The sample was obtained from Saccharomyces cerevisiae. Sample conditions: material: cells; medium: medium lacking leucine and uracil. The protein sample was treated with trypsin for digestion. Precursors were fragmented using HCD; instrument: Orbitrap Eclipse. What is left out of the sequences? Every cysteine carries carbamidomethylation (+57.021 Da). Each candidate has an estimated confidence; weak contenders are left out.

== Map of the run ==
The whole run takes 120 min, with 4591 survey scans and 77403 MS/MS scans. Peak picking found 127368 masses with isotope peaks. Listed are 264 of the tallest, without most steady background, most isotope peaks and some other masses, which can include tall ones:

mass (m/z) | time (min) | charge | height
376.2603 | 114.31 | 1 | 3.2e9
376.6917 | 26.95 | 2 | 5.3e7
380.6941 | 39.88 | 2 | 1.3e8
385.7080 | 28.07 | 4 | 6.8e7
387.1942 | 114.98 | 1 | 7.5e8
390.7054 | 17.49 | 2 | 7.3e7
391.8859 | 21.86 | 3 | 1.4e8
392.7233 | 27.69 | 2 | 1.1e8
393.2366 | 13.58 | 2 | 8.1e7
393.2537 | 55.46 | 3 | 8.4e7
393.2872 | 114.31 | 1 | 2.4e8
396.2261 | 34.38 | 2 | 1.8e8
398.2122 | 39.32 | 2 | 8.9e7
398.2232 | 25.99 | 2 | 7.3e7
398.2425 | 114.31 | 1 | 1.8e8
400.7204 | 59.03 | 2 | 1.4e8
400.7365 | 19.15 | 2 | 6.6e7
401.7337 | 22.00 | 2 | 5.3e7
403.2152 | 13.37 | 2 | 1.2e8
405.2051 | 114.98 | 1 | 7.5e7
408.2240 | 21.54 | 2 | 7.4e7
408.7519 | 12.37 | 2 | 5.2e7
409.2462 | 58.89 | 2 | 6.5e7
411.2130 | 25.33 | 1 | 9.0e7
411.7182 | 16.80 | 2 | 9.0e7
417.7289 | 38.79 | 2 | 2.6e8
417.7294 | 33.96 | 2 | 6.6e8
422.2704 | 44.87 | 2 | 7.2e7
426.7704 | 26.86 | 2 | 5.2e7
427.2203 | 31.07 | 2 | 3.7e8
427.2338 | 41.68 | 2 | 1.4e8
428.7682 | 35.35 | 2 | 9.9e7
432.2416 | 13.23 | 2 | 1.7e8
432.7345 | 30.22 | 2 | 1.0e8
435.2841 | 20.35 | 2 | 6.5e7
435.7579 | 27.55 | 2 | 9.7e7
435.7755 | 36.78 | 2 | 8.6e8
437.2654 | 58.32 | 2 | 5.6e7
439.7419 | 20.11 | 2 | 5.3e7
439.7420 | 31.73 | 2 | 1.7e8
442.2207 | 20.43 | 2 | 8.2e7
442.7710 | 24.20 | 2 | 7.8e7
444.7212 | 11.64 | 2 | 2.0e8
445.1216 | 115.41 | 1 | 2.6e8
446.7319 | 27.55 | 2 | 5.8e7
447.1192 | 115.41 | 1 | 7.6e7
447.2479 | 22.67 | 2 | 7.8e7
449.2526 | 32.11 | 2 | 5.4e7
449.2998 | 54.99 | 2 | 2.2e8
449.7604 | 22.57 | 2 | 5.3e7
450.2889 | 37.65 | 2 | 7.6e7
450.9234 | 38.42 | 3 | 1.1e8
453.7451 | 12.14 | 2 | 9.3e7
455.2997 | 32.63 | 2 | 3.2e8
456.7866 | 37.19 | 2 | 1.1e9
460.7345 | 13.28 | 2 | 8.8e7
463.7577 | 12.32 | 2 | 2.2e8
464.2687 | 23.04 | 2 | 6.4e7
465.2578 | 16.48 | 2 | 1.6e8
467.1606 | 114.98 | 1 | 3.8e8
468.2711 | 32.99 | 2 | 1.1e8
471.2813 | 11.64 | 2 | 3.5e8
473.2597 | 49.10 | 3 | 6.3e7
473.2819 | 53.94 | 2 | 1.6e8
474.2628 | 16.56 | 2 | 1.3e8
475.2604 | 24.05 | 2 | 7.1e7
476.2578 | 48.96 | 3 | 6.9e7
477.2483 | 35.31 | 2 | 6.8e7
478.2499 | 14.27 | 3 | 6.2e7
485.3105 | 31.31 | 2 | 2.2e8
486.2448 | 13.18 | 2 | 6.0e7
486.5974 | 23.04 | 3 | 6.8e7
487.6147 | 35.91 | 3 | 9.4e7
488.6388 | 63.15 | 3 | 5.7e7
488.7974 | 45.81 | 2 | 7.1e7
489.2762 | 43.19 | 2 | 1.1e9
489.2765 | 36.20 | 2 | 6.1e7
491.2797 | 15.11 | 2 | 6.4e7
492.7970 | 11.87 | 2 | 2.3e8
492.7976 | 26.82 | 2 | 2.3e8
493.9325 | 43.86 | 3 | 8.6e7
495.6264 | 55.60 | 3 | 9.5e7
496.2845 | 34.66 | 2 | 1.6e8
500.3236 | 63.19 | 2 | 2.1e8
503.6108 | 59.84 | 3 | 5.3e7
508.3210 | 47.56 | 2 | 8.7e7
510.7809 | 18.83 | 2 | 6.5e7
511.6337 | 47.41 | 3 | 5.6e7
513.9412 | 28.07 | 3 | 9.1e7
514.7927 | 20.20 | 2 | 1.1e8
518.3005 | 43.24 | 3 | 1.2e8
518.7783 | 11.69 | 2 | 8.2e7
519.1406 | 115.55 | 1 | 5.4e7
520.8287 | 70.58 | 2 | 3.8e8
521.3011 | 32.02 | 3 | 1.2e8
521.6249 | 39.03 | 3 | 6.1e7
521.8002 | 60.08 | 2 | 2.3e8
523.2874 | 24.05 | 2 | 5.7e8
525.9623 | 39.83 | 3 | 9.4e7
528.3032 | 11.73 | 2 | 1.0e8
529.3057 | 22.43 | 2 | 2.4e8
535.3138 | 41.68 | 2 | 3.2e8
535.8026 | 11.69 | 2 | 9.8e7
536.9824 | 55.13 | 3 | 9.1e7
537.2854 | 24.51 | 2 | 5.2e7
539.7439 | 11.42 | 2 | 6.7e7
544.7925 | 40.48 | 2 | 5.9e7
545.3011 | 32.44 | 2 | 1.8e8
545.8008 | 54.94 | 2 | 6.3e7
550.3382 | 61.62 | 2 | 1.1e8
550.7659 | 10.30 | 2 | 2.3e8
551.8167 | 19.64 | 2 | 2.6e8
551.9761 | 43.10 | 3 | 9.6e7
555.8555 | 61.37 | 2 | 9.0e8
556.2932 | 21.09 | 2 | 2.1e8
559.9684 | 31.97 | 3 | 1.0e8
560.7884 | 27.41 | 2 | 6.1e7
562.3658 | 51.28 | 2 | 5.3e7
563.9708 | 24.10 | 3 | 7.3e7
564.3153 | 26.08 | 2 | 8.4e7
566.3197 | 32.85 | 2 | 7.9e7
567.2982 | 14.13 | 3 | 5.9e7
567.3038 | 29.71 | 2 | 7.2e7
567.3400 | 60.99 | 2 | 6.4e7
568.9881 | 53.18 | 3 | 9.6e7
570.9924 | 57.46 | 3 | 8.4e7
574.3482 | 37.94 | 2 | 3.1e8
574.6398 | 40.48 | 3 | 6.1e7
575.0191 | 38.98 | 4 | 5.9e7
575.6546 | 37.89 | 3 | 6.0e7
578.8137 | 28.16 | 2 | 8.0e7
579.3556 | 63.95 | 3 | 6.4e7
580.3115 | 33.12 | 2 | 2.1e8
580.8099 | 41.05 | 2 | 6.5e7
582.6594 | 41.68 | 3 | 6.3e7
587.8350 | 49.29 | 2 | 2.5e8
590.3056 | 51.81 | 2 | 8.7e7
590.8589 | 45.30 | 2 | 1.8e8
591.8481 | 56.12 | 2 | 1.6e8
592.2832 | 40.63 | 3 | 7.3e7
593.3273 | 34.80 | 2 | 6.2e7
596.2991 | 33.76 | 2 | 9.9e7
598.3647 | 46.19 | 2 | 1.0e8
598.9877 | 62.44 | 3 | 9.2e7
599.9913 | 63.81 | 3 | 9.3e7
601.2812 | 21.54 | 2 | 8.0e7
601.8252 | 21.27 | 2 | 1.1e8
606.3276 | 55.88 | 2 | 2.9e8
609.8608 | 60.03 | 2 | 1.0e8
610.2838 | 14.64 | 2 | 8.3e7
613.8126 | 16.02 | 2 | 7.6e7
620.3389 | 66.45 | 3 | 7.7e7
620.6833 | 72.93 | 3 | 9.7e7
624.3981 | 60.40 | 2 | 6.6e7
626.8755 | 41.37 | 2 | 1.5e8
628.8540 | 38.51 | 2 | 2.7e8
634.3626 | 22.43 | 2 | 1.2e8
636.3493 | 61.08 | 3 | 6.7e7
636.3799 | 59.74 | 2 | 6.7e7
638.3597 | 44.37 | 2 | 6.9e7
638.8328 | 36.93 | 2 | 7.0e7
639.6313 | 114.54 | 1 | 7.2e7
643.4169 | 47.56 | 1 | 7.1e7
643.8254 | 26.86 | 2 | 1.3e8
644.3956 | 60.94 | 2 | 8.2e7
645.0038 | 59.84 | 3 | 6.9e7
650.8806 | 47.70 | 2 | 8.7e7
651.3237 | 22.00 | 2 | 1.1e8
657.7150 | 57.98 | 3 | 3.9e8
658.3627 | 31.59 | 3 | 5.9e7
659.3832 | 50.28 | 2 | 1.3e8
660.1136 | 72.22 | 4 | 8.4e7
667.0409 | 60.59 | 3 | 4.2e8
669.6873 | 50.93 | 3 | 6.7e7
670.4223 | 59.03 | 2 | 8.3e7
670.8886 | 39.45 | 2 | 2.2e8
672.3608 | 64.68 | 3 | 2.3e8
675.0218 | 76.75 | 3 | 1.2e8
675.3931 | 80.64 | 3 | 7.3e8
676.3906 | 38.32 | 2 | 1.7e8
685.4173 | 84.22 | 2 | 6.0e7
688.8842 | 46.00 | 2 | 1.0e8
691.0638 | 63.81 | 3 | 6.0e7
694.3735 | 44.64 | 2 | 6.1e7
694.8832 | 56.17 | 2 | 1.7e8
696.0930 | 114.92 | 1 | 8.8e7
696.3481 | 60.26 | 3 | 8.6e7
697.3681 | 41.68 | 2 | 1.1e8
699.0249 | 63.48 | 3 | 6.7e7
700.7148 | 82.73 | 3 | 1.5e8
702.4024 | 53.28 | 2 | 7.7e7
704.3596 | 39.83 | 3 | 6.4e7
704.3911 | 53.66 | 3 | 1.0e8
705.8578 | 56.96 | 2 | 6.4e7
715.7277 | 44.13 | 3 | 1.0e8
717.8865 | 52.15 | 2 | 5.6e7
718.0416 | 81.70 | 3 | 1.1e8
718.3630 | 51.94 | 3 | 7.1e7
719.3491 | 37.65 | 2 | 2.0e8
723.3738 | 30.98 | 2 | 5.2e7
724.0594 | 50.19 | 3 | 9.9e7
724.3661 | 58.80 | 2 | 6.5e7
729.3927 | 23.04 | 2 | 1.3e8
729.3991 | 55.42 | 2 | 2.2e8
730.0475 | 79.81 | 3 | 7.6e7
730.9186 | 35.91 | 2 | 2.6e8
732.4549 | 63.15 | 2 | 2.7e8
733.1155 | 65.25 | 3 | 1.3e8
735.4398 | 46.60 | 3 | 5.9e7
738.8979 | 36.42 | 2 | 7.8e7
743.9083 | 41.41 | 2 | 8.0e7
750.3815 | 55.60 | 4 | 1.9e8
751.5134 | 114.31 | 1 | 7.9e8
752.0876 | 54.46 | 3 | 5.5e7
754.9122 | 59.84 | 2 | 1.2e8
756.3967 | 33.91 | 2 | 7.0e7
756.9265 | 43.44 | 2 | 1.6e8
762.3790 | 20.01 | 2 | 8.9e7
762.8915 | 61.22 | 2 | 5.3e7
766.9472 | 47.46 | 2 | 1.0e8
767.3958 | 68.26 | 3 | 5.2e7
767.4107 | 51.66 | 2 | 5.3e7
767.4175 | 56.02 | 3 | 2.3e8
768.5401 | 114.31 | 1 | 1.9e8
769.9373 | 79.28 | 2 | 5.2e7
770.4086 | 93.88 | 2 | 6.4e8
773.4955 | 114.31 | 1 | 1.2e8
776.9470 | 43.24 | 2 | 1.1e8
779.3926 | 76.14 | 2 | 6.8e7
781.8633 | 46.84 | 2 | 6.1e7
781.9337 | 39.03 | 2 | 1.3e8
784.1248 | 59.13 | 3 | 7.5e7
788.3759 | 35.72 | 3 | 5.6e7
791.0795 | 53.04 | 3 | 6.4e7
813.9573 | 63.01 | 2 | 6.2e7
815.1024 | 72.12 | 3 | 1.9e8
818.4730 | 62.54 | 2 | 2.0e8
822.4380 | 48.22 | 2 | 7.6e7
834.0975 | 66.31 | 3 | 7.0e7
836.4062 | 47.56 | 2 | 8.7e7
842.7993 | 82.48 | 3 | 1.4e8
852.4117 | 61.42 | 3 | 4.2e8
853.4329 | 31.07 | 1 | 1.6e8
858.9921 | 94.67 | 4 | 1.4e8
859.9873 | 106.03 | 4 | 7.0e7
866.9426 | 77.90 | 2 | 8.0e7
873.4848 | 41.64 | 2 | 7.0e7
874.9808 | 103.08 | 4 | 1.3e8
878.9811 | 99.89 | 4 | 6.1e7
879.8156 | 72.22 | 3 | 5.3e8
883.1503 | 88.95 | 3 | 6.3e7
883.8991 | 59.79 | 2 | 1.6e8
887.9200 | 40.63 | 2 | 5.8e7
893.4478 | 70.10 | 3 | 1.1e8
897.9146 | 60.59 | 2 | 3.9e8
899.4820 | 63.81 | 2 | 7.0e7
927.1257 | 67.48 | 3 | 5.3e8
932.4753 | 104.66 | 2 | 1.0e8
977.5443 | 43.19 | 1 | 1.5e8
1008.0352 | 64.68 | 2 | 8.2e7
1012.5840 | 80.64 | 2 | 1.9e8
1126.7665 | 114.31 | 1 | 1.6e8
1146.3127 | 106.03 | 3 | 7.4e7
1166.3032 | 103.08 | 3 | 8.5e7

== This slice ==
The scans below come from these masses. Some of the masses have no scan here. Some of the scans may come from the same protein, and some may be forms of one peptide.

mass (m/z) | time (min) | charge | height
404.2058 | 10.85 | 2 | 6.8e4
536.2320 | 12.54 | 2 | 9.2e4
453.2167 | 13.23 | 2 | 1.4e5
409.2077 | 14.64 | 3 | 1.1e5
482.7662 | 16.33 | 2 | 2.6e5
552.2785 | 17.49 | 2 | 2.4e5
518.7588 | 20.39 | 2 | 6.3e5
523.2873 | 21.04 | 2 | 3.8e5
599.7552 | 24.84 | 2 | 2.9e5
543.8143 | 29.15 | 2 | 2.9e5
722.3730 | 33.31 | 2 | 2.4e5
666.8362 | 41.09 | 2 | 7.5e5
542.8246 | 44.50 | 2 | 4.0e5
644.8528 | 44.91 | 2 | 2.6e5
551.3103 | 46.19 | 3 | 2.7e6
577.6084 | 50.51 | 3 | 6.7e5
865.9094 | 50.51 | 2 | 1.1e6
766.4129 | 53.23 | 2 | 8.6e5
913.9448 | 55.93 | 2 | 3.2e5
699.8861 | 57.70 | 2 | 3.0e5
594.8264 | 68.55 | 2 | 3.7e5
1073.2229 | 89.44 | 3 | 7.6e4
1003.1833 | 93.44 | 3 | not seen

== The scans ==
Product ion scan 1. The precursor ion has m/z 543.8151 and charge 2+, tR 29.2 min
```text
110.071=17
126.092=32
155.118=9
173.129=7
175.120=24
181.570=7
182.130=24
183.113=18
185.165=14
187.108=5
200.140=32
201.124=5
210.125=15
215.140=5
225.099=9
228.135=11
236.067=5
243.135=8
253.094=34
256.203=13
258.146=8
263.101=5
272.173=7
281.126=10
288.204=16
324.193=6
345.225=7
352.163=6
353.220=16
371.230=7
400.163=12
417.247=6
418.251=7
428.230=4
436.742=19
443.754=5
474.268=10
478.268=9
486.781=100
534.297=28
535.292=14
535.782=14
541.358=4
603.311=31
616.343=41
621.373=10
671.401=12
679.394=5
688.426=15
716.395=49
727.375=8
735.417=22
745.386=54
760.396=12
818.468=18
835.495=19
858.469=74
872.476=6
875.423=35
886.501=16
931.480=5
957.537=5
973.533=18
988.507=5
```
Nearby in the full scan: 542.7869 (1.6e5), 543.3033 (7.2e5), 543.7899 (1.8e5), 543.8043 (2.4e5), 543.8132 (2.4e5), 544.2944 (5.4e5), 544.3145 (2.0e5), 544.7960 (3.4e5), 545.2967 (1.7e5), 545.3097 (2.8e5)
Hits: {"LSK(ac)LEEK(ac)R": 0.90}
From: RNA-binding protein NAB6 (NAB6, Q03735)
Fragment matches:
imm K(ac)-17 126.092
a2 173.129
y1 175.120
b2-18 183.113
b2 201.124
y2 345.225
b3-18 353.220
b3 371.230
y6^2+ 443.754
y3 474.268
y7-18^2+ 478.268
y4 603.311
y5 716.395
y6 886.501
y7 973.533

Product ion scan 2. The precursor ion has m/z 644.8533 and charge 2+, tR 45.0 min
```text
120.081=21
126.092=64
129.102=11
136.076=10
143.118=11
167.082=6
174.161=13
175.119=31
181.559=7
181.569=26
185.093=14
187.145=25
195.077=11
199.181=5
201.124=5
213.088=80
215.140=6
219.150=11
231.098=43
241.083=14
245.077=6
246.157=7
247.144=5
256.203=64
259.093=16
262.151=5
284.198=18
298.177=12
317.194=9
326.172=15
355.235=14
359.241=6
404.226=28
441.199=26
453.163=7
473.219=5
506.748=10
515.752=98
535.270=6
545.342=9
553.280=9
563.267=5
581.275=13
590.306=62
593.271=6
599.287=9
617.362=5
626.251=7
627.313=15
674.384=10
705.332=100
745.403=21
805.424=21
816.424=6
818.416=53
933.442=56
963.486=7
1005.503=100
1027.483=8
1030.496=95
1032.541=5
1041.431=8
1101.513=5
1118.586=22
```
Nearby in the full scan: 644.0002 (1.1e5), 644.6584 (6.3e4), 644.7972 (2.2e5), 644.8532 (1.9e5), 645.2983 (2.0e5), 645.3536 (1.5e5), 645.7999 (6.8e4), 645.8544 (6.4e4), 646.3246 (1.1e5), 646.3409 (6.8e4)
Hits: {"K(ac)LAEMEK(ac)SLR": 0.90}
From: Uncharacterized protein YMR124W (YMR124W, P39523)
Fragment matches:
imm K(ac)-17 126.092
a1 143.118
y1 175.119
a2 256.203
b2 284.198
b3 355.235
y4 545.342
y5 674.384
y6 805.424
y8 1005.503
y9 1118.586

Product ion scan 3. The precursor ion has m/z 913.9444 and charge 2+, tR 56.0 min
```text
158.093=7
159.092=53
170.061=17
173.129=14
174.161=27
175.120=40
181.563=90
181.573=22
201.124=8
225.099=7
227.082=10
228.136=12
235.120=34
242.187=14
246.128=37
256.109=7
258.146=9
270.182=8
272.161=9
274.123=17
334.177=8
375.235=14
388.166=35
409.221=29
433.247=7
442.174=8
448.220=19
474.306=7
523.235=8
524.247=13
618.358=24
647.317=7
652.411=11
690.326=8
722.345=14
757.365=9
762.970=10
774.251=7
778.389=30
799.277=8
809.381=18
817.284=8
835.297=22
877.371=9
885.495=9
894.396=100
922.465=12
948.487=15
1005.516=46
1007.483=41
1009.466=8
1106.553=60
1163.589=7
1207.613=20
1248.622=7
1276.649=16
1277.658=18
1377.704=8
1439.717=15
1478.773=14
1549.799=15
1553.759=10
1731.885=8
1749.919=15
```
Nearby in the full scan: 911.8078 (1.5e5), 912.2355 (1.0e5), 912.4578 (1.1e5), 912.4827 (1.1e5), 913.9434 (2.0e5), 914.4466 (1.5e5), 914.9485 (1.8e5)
Hits: {"CINYK(ac)VLPTGDDAYR": 0.99}
From: RNA-binding protein NAB6 (NAB6, Q03735)
Fragment matches:
y1-17 158.093
y1 175.120
a2 246.128
b2-18 256.109
b2 274.123
b3 388.166
y3 409.221
internal YK(ac)V 433.247
internal NYK(ac) 448.220
y4 524.247
y8-17 877.371
y8 894.396
y9 1007.483
y10 1106.553
y11 1276.649
y11 M+1 1277.658
y12 1439.717
y13 1553.759

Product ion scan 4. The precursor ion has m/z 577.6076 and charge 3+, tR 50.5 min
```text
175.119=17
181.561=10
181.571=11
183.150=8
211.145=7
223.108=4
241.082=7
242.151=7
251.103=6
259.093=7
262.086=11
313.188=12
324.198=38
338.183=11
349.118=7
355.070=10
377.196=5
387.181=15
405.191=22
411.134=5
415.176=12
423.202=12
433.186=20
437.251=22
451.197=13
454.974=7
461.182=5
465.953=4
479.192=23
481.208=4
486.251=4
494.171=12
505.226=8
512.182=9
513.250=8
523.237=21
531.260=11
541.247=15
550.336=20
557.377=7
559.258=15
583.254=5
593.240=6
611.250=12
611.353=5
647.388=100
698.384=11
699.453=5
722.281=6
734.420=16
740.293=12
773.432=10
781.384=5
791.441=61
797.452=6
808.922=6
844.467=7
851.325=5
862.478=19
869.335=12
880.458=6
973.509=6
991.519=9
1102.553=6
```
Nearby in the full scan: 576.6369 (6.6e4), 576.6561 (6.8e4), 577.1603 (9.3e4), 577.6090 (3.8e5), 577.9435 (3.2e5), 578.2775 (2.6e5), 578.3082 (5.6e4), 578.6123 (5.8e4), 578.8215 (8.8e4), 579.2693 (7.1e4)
Hits: {"TCSYVEEAGSPLVYR": 0.99}
From: DNA-directed RNA polymerase II subunit RPB9 (RPB9, P27999)
Fragment matches:
y1 175.119
internal PL-28 183.150
internal PL 211.145
internal SY-28 223.108
internal EE-18 241.082
internal SY 251.103
internal EE 259.093
b2 262.086
y5^2+ 324.198
y2 338.183
b3 349.118
internal CSY 411.134
y3 437.251
b4-18 494.171
b4 512.182
y4 550.336
a5 583.254
b5-18 593.240
b5 611.250
y5 647.388
b6-18 722.281
y6 734.420
b6 740.293
y7-18 773.432
y7 791.441
y8-18 844.467
b7-18 851.325
y8 862.478
b7 869.335
y9-18 973.509
y9 991.519
y10-18 1102.553

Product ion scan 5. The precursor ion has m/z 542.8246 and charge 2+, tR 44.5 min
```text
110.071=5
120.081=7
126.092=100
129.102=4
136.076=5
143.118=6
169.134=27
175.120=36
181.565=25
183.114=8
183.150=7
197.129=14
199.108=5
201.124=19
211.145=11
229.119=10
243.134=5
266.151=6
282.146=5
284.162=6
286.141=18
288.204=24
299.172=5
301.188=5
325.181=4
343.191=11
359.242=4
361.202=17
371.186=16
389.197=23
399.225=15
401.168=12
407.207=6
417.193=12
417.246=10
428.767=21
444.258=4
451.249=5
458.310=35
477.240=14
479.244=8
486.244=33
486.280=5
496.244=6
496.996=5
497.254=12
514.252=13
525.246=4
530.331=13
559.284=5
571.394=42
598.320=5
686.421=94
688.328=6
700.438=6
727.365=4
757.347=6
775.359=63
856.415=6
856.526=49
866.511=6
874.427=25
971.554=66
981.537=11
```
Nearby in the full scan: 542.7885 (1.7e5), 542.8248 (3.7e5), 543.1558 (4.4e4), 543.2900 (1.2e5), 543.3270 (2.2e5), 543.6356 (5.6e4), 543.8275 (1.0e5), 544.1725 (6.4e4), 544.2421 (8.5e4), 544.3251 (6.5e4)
Hits: {"LDK(ac)DLK(ac)IR": 0.90}
From: DNA polymerase epsilon subunit B (DPB2, P24482)
Fragment matches:
imm K(ac)-17 126.092
imm K(ac) 143.118
y1 175.120
a2 201.124
b2 229.119
internal DK(ac) 286.141
y2 288.204
b3 399.225
internal DK(ac)D 401.168
y6^2+ 428.767
y3 458.310
y7^2+ 486.280
b4-18 496.244
b4 514.252
y4 571.394
y5 686.421
y6 856.526
y7 971.554

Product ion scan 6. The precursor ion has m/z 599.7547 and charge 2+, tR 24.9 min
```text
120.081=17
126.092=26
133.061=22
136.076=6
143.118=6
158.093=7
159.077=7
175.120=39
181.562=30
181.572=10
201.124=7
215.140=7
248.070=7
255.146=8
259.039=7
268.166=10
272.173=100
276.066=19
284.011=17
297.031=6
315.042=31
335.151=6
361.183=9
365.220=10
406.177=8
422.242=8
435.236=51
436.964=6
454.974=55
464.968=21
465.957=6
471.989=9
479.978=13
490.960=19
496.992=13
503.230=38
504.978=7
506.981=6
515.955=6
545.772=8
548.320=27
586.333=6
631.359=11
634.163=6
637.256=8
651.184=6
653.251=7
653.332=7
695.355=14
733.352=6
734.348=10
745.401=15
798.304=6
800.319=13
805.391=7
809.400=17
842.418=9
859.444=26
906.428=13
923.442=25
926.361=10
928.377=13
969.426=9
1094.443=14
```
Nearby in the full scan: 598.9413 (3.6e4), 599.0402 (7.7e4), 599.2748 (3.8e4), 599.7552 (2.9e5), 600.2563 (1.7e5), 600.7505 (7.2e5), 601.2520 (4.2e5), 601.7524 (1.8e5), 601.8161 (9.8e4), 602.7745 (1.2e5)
Hits: {"DCNNM(ox)LYPR": 0.99}
From: DNA-directed RNA polymerase II subunit RPB9 (RPB9, P27999)
Fragment matches:
imm Y 136.076
y1-17 158.093
y1 175.120
a2 248.070
y2-17 255.146
y2 272.173
b2 276.066
y3 435.236
y4 548.320
y5-64 631.359
b5-17 634.163
b5 651.184
y5 695.355
y6-64 745.401
y6 809.400
y7-64 859.444
y7 923.442

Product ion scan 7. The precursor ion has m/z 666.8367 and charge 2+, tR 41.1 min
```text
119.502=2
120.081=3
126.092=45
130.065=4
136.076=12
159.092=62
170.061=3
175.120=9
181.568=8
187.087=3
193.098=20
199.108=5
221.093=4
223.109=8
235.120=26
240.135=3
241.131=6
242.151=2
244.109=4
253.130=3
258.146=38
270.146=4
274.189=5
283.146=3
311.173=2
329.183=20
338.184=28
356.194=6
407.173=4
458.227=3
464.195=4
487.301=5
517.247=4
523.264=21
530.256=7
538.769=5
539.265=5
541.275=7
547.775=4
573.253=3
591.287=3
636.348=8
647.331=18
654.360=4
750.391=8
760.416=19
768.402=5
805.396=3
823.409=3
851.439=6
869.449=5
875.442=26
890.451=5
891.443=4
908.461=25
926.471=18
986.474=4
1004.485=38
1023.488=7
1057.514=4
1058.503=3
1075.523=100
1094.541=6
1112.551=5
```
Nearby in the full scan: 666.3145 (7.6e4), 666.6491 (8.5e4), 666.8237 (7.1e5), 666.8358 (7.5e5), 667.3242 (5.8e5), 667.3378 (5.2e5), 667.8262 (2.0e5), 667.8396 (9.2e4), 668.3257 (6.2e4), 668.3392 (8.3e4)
Hits: {"SK(ac)AEDICNVVR": 0.99}
From: RNA-binding protein NAB6 (NAB6, Q03735)
Fragment matches:
imm K(ac)-17 126.092
y1 175.120
b2-18 240.135
internal K(ac)A 242.151
b2 258.146
y2 274.189
b3-18 311.173
b3 329.183
b4 458.227
y4 487.301
b5 573.253
y5 647.331
y6 760.416
y7 875.442
y8-18 986.474
y8 1004.485
y9-18 1057.514
y9-17 1058.503
y9 1075.523

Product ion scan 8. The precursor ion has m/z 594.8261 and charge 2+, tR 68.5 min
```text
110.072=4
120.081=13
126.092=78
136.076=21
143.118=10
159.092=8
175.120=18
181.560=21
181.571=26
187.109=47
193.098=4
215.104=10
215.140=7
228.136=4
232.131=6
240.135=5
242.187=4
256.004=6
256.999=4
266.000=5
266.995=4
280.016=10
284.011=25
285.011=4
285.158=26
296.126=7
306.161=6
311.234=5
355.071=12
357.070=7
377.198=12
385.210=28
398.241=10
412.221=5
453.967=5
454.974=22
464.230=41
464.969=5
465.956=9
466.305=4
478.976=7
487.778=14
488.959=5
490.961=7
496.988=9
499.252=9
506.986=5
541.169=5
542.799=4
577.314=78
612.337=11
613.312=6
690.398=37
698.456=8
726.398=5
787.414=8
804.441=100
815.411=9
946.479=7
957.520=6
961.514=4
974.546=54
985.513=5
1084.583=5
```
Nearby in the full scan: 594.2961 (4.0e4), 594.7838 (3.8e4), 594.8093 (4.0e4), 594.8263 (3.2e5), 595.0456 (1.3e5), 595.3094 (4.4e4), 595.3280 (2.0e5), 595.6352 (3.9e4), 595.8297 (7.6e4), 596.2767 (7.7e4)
Hits: {"DVK(ac)NILSAMR": 0.99}
From: Vacuole transporter chaperone complex subunit 5 (VTC5, P38966)
Fragment matches:
imm K(ac)-17 126.092
imm K(ac) 143.118
y1 175.120
a2 187.109
b2 215.104
internal NI 228.136
internal K(ac)N 285.158
y2 306.161
y3 377.198
b3 385.210
internal K(ac)NI 398.241
y4 464.230
y8^2+ 487.778
b4 499.252
y5 577.314
b5 612.337
y6 690.398
y7-17 787.414
y7 804.441
y8-17 957.520
y8 974.546

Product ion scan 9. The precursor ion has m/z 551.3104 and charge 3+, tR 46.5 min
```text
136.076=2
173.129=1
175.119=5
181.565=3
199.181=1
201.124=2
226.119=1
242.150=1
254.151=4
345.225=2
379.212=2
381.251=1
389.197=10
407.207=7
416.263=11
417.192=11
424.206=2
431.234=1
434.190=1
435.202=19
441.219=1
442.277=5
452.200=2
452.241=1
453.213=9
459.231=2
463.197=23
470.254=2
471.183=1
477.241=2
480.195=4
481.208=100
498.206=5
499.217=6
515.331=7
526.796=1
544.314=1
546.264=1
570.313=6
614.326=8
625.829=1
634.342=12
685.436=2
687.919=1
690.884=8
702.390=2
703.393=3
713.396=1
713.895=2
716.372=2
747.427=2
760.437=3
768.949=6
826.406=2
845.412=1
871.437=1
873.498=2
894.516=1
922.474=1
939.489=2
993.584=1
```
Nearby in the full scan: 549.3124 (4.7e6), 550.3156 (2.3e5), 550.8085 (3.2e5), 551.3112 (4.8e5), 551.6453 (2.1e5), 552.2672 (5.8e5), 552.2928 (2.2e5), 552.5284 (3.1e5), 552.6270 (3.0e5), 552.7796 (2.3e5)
Hits: {"ASLLQSIPERDPK(ac)R": 0.99}
From: Uncharacterized protein YMR124W (YMR124W, P39523)
Fragment matches:
y1 175.119
b3-18 254.151
y2 345.225
y3 442.277
y7^2+ 470.254
y8^2+ 526.796
y9^2+ 570.313
y10-17^2+ 625.829
y10^2+ 634.342
y11^2+ 690.884
y12^2+ 747.427

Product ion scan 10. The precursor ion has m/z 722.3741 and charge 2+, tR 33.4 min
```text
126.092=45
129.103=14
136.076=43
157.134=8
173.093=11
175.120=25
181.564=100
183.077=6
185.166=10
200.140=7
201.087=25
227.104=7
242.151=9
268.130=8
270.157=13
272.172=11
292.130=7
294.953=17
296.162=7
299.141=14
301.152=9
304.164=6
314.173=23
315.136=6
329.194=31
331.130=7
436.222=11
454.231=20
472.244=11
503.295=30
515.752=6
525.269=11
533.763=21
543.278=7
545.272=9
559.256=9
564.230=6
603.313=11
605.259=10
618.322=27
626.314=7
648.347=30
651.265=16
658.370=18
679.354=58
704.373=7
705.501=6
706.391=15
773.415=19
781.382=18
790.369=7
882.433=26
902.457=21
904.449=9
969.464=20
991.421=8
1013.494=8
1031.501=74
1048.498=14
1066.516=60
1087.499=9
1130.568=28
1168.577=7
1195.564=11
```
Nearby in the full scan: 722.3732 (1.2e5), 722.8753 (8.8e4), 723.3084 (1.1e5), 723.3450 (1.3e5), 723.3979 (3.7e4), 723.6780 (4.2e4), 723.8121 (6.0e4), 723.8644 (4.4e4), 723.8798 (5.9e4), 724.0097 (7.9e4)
Hits: {"EALVEEK(ac)EK(ac)ER": 0.90}
From: Uncharacterized protein YMR124W (YMR124W, P39523)
Fragment matches:
imm K(ac)-17 126.092
a2 173.093
y1 175.120
b2-18 183.077
b2 201.087
b3-18 296.162
y2 304.164
b3 314.173
y4 603.313
b10-18^2+ 626.314
y5 773.415
y6 902.457
y7-18 1013.494
y7 1031.501
y8 1130.568

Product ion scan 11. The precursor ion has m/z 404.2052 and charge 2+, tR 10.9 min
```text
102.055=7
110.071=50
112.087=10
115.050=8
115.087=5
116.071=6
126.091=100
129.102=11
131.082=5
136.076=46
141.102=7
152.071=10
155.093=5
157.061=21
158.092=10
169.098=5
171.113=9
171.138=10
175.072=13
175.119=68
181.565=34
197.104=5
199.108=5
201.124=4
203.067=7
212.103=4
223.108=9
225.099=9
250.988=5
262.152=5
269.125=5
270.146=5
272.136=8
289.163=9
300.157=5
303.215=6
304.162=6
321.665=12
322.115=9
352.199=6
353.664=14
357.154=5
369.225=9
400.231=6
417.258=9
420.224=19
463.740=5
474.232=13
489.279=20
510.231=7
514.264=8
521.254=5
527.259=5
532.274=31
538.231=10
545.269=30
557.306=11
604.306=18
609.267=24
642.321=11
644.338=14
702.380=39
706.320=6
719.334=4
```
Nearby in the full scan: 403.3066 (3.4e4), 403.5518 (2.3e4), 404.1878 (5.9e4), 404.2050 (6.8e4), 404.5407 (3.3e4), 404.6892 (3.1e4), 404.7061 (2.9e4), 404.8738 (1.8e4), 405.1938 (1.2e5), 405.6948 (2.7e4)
Hits: {"YSSTPPR": 0.55}
From: Transcriptional regulatory protein LGE1 (LGE1, Q02796), if the peptide is right
Fragment matches:
imm R-17 112.087
imm Y 136.076
y1-17 158.092
y1 175.119
a2 223.108
y5-18^2+ 270.146
y3-17 352.199
y3 369.225
y5 557.306
y6 644.338

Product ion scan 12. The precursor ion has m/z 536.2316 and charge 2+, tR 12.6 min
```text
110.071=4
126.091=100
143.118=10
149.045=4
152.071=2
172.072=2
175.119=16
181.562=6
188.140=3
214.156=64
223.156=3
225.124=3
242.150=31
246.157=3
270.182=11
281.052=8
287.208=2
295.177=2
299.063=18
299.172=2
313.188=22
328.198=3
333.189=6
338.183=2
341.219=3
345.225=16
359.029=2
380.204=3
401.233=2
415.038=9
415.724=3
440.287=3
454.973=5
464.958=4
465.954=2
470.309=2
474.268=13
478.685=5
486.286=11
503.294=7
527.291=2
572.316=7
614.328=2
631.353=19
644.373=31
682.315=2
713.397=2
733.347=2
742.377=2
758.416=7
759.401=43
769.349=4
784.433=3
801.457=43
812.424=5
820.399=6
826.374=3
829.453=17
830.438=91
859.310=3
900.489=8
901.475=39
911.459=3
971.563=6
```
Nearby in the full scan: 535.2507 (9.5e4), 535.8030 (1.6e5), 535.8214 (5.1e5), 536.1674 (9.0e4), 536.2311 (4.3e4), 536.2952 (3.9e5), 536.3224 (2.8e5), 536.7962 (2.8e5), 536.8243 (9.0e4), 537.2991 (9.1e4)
Hits: {"GNMSNTEYR": 0.90}
From: Uncharacterized protein YMR124W (YMR124W, P39523)
Fragment matches:
b2 172.072
y1 175.119
y2 338.183
y5 682.315
y6 769.349

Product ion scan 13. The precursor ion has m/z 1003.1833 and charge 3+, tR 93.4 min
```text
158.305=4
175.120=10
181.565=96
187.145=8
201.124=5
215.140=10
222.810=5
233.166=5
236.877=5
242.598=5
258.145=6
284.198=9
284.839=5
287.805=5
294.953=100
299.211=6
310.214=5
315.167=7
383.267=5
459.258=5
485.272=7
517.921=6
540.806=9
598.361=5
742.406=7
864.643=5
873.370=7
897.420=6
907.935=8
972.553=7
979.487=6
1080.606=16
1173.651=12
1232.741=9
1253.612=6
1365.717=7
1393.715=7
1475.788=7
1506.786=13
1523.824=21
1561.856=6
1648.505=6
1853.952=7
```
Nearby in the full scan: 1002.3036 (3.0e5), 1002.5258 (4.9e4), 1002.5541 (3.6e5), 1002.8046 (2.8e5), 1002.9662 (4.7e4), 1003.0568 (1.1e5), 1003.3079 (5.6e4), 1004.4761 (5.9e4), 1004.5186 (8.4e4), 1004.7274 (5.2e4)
Hits: unassigned

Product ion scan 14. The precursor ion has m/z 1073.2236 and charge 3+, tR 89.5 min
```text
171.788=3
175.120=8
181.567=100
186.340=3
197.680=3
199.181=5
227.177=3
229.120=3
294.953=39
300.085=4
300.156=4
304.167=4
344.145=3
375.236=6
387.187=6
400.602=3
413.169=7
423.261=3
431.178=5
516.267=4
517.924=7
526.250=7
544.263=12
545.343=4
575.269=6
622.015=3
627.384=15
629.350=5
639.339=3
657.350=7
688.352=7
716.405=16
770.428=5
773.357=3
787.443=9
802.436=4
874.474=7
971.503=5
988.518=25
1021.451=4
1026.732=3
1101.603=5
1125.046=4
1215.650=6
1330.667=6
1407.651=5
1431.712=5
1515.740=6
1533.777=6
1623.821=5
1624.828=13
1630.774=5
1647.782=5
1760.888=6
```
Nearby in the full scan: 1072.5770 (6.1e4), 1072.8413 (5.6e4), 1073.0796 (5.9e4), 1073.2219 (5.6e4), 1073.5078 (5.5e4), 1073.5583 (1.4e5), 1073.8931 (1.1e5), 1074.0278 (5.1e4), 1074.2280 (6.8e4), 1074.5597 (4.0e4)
Hits: {"IIDDSIISTSK(ac)EILDTTDNINSAGNK(ac)SIR": 0.90}
From: Vacuole transporter chaperone complex subunit 5 (VTC5, P38966)
Fragment matches:
y1 175.120
a2 199.181
b2 227.177
internal IDD 344.145
y3 375.236
internal SK(ac)E 387.187
internal IDDS 431.178
a5 516.267
b5-18 526.250
b5 544.263
y4 545.343
a6 629.350
b6-18 639.339
b6 657.350
y6 716.405
b7 770.428
y7 787.443
y8 874.474
y9-17 971.503
y9 988.518
y10 1101.603
b11 1215.650
y12 1330.667
y13 1431.712
y14-17 1515.740
y15-17 1630.774
y15 1647.782
y16 1760.888

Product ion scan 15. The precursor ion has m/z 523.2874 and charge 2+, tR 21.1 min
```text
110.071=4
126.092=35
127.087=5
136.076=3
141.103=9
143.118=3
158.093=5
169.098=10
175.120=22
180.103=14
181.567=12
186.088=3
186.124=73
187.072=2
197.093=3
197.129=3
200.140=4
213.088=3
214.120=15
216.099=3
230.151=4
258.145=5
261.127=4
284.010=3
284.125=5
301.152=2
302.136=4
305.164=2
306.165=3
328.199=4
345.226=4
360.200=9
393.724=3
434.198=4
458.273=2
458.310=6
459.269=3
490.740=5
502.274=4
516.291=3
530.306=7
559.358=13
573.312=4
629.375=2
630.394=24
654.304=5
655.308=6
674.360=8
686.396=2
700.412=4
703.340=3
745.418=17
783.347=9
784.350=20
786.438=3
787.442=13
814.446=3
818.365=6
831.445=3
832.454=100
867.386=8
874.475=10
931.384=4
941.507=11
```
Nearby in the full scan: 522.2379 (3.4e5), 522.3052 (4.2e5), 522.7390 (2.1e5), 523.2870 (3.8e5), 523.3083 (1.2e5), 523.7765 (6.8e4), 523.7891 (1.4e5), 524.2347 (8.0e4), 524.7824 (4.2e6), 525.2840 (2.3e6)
Hits: {"NVSDATIK(ac)R": 0.99}
From: Uncharacterized protein YMR124W (YMR124W, P39523)
Fragment matches:
imm K(ac)-17 126.092
imm K(ac) 143.118
y1-17 158.093
y1 175.120
a2 186.124
internal DA 187.072
b2-17 197.093
b2 214.120
b3-17 284.125
b3 301.152
internal VSD 302.136
y2-17 328.199
y2 345.226
y3 458.310
y4 559.358
y5 630.394
y6 745.418
y7-18 814.446
y7 832.454

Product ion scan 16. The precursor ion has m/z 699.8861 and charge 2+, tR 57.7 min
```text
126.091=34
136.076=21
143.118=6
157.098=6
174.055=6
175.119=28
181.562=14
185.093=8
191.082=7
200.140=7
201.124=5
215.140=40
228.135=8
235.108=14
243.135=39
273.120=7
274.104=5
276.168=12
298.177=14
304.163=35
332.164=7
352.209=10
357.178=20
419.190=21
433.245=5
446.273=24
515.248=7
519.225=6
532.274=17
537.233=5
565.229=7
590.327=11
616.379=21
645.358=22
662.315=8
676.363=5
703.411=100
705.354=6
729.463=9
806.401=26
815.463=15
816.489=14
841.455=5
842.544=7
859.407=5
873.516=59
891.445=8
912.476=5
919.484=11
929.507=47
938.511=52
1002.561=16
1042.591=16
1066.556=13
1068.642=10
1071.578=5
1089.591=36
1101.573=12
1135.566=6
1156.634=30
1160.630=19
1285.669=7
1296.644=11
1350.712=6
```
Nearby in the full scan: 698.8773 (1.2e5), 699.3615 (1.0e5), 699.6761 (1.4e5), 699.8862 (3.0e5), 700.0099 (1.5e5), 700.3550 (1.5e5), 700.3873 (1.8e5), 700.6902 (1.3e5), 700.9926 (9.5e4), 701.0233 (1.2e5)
Hits: {"IENLNK(ac)LIDER": 0.99}
From: Uncharacterized protein YMR124W (YMR124W, P39523)
Fragment matches:
imm K(ac)-17 126.091
imm K(ac) 143.118
y1 175.119
a2 215.140
b2 243.135
y2 304.163
b3 357.178
y3 419.190
y4-17 515.248
y4 532.274
y5 645.358
y6 815.463
y7-17 912.476
y7 929.507
y8 1042.591
y9 1156.634
y10 1285.669

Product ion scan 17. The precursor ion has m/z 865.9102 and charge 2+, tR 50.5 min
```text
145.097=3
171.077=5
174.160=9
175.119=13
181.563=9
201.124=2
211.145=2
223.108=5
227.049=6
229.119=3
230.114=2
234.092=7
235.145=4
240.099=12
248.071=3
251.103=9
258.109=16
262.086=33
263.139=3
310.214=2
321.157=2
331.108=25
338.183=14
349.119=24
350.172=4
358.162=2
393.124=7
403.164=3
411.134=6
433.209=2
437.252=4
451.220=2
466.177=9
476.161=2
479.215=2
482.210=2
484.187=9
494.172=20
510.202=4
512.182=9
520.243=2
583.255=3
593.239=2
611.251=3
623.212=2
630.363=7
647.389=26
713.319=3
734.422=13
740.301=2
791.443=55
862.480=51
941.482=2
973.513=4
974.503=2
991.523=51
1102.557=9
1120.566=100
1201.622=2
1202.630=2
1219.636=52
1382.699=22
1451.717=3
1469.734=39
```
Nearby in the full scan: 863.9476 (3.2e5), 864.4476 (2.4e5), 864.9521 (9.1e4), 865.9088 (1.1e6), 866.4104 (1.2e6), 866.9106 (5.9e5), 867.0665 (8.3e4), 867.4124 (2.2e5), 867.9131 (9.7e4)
Same neutral mass as scan 4, at another charge and at about the same time. Recurring here: scan 4's y1, y2, y3, y5, y6, y7, y8 and y9.
Hits: {"TCSYVEEAGSPLVYR": 0.99}
From: DNA-directed RNA polymerase II subunit RPB9 (RPB9, P27999)
Fragment matches:
y1 175.119
internal VE-28 201.124
internal PL 211.145
internal SY-28 223.108
internal VE 229.119
a2 234.092
internal YV-28 235.145
internal EAG-18 240.099
internal CS 248.071
internal SY 251.103
internal EAG 258.109
b2 262.086
internal YV 263.139
internal PLV 310.214
y2-17 321.157
b3-18 331.108
y2 338.183
b3 349.119
internal SYV 350.172
internal VEE 358.162
internal CSY-18 393.124
internal CSY 411.134
y3 437.252
internal SYVE 479.215
a4 484.187
b4-18 494.172
internal CSYV 510.202
b4 512.182
a5 583.255
b5-18 593.239
b5 611.251
y5-17 630.363
y5 647.389
y6 734.422
b6 740.301
y7 791.443
y8 862.480
y9-18 973.513
y9-17 974.503
y9 991.523
y10-18 1102.557
y10 1120.566
y11-18 1201.622
y11-18 M+1 1202.630
y11 1219.636
y12 1382.699
y13-18 1451.717
y13 1469.734

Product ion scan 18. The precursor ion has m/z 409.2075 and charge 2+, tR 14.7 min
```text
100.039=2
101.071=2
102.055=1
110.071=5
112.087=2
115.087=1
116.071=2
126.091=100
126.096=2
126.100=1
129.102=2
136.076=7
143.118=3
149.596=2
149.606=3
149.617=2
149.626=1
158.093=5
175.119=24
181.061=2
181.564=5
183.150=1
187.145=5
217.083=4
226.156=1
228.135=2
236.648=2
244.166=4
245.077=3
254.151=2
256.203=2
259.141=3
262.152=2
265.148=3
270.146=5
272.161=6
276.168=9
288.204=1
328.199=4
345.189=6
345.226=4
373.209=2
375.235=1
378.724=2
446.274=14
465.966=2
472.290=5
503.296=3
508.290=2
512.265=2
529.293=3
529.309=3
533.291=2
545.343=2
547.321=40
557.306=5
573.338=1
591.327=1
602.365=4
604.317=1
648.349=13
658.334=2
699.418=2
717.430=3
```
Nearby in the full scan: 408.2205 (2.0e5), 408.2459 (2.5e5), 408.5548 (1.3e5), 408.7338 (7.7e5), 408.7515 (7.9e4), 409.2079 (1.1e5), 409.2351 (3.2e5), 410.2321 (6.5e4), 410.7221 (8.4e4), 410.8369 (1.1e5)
Hits: {"DETPISR": 0.80}
From: Uncharacterized protein YMR124W (YMR124W, P39523), if the peptide is right
Fragment matches:
imm E 102.055
imm R-17 112.087
y1-17 158.093
y1 175.119
a2 217.083
y4-17^2+ 228.135
y4^2+ 236.648
b2 245.077
y2 262.152
y3 375.235
y4 472.290
y5 573.338

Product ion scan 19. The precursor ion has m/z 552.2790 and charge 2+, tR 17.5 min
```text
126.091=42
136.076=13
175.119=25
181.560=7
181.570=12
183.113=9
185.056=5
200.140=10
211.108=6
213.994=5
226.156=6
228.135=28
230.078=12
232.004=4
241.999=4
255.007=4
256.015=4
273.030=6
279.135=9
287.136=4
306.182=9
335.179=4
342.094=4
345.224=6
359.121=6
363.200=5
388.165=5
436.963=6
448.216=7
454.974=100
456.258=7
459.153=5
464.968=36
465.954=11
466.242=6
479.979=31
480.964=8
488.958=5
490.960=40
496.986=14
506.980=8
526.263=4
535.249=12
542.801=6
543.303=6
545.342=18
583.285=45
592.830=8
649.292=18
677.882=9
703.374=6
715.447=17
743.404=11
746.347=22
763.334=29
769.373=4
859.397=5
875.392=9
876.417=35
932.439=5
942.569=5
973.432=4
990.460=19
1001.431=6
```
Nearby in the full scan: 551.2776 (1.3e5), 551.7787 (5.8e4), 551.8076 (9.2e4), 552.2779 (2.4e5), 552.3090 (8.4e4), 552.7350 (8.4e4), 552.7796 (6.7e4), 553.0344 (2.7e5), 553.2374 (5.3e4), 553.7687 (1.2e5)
Hits: {"INLNNSGTDR": 0.99}
From: Protein SYC1 (SYC1, Q08553)
Fragment matches:
y1 175.119
a2 200.140
b2-17 211.108
b2 228.135
y4 448.216
y5 535.249
y6 649.292
y7 763.334
y8-17 859.397
y8 876.417
y9-17 973.432
y9 990.460

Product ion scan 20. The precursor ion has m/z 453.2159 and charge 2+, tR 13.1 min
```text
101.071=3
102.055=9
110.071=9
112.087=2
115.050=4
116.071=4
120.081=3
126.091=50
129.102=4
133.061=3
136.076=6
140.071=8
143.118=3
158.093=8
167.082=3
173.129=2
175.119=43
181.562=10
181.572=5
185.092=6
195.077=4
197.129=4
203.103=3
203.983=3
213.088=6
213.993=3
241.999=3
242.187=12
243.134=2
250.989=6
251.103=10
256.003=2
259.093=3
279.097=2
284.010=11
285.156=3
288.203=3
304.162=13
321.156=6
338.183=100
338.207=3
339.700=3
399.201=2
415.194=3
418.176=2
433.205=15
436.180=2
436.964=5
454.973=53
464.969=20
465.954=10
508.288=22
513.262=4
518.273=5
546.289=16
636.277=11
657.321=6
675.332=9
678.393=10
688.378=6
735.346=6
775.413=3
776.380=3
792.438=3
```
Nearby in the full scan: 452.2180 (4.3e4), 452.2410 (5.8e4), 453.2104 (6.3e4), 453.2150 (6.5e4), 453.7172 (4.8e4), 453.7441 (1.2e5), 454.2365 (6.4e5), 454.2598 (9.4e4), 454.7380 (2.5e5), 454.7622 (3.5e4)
Hits: {"ETELEER": 0.99}
From: Uncharacterized protein YMR124W (YMR124W, P39523)
Fragment matches:
a1 102.055
imm R-17 112.087
y1-17 158.093
y1 175.119
a2 203.103
b2-18 213.088
y2 304.162
y3-18 415.194
y3 433.205
y4 546.289
y5-18 657.321
y5 675.332
y6 776.380

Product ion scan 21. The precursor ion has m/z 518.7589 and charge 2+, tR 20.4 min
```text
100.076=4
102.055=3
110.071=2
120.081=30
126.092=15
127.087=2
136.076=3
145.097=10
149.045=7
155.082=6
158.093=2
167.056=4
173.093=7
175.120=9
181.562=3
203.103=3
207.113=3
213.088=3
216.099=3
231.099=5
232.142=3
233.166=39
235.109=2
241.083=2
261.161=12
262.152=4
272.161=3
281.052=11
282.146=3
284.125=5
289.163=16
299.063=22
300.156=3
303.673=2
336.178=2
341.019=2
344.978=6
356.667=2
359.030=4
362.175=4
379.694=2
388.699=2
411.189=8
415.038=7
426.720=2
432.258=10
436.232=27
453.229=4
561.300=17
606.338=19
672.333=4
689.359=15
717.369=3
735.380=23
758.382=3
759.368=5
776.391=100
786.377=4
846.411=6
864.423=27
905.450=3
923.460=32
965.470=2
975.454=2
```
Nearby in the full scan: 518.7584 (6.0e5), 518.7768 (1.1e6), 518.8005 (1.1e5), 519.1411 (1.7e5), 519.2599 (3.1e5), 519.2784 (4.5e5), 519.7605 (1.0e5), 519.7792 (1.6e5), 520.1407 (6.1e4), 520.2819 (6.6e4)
Hits: {"ATEEK(ac)FGGR": 0.99}
From: RNA-binding protein NAB6 (NAB6, Q03735)
Fragment matches:
imm E 102.055
imm F 120.081
imm K(ac)-17 126.092
a2 145.097
b2-18 155.082
y1-17 158.093
b2 173.093
y1 175.120
y2 232.142
b3-18 284.125
y3 289.163
y5^2+ 303.673
y4 436.232
y5 606.338
y6-18 717.369
y6 735.380
y7-18 846.411
y7 864.423
y8 965.470

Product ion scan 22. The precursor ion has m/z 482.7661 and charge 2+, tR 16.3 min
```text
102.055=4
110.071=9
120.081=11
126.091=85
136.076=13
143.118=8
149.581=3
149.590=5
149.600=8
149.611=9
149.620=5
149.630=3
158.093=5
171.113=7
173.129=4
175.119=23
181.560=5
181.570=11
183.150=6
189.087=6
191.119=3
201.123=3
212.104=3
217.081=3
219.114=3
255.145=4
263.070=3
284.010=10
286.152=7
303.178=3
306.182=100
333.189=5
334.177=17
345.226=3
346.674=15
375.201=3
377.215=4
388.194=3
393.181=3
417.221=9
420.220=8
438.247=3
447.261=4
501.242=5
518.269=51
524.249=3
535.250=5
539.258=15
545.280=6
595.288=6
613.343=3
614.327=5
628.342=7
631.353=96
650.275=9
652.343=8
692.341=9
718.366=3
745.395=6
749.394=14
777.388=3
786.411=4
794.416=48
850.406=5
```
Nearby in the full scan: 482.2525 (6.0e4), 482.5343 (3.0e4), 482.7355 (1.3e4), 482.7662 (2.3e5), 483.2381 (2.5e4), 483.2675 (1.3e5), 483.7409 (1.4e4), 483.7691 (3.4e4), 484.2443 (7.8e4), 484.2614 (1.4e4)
Hits: {"K(ac)YITNQR": 0.98}
From: Uncharacterized protein YMR124W (YMR124W, P39523)
Fragment matches:
imm K(ac)-17 126.091
imm Y 136.076
a1 143.118
y1-17 158.093
y1 175.119
y2-17 286.152
y2 303.178
a2 306.182
b2 334.177
y3 417.221
b3 447.261
y4-17 501.242
y4 518.269
y5-18 613.343
y5-17 614.327
y5 631.353
y6-17 777.388
y6 794.416

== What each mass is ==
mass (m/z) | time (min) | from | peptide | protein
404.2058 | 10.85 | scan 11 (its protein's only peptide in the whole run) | YSSTPPR (uncertain) | LGE1, if the peptide is right (rests on one peptide)
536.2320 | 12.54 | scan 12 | GNMSNTEYR | YMR124W
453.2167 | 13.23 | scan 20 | ETELEER | YMR124W
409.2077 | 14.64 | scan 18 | DETPISR (uncertain) | YMR124W, if the peptide is right
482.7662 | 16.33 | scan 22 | K(ac)YITNQR | YMR124W
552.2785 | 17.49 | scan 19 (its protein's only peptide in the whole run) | INLNNSGTDR | SYC1 (rests on one peptide)
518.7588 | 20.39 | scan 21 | ATEEK(ac)FGGR | NAB6
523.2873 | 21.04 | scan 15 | NVSDATIK(ac)R | YMR124W
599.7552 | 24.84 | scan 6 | DCNNM(ox)LYPR | RPB9
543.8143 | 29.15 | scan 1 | LSK(ac)LEEK(ac)R | NAB6
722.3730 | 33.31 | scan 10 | EALVEEK(ac)EK(ac)ER | YMR124W
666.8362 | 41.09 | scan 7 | SK(ac)AEDICNVVR | NAB6
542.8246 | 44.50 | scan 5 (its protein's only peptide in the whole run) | LDK(ac)DLK(ac)IR | DPB2 (rests on one peptide)
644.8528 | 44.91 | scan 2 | K(ac)LAEMEK(ac)SLR | YMR124W
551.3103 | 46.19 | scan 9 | ASLLQSIPERDPK(ac)R | YMR124W
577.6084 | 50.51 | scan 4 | TCSYVEEAGSPLVYR | RPB9
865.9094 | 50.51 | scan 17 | TCSYVEEAGSPLVYR | RPB9
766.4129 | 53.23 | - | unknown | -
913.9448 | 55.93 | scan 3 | CINYK(ac)VLPTGDDAYR | NAB6
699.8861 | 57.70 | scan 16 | IENLNK(ac)LIDER | YMR124W
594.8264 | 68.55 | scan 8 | DVK(ac)NILSAMR | VTC5
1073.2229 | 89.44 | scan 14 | IIDDSIISTSK(ac)EILDTTDNINSAGNK(ac)SIR | VTC5
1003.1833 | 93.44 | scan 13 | unknown | -

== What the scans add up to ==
- Scans 1, 3, 7 and 21: 4 peptides of RNA-binding protein NAB6 (NAB6, Q03735). These scans cover residues 198-212, 664-674, 837-845 and 886-893 of its 1134 residues.
- Scans 2, 9, 10, 12, 15, 16, 20 and 22: 8 peptides of Uncharacterized protein YMR124W (YMR124W, P39523). These scans cover residues 222-237, 505-514, 517-527, 648-670, 841-847 and 921-931 of its 943 residues. Scan 18 may belong here too.
- Scans 4, 6 and 17: 2 peptides of DNA-directed RNA polymerase II subunit RPB9 (RPB9, P27999). These scans cover residues 9-17 and 31-45 of its 122 residues.
- Scans 8 and 14: 2 peptides of Vacuole transporter chaperone complex subunit 5 (VTC5, P38966). These scans cover residues 295-323 and 415-424 of its 869 residues.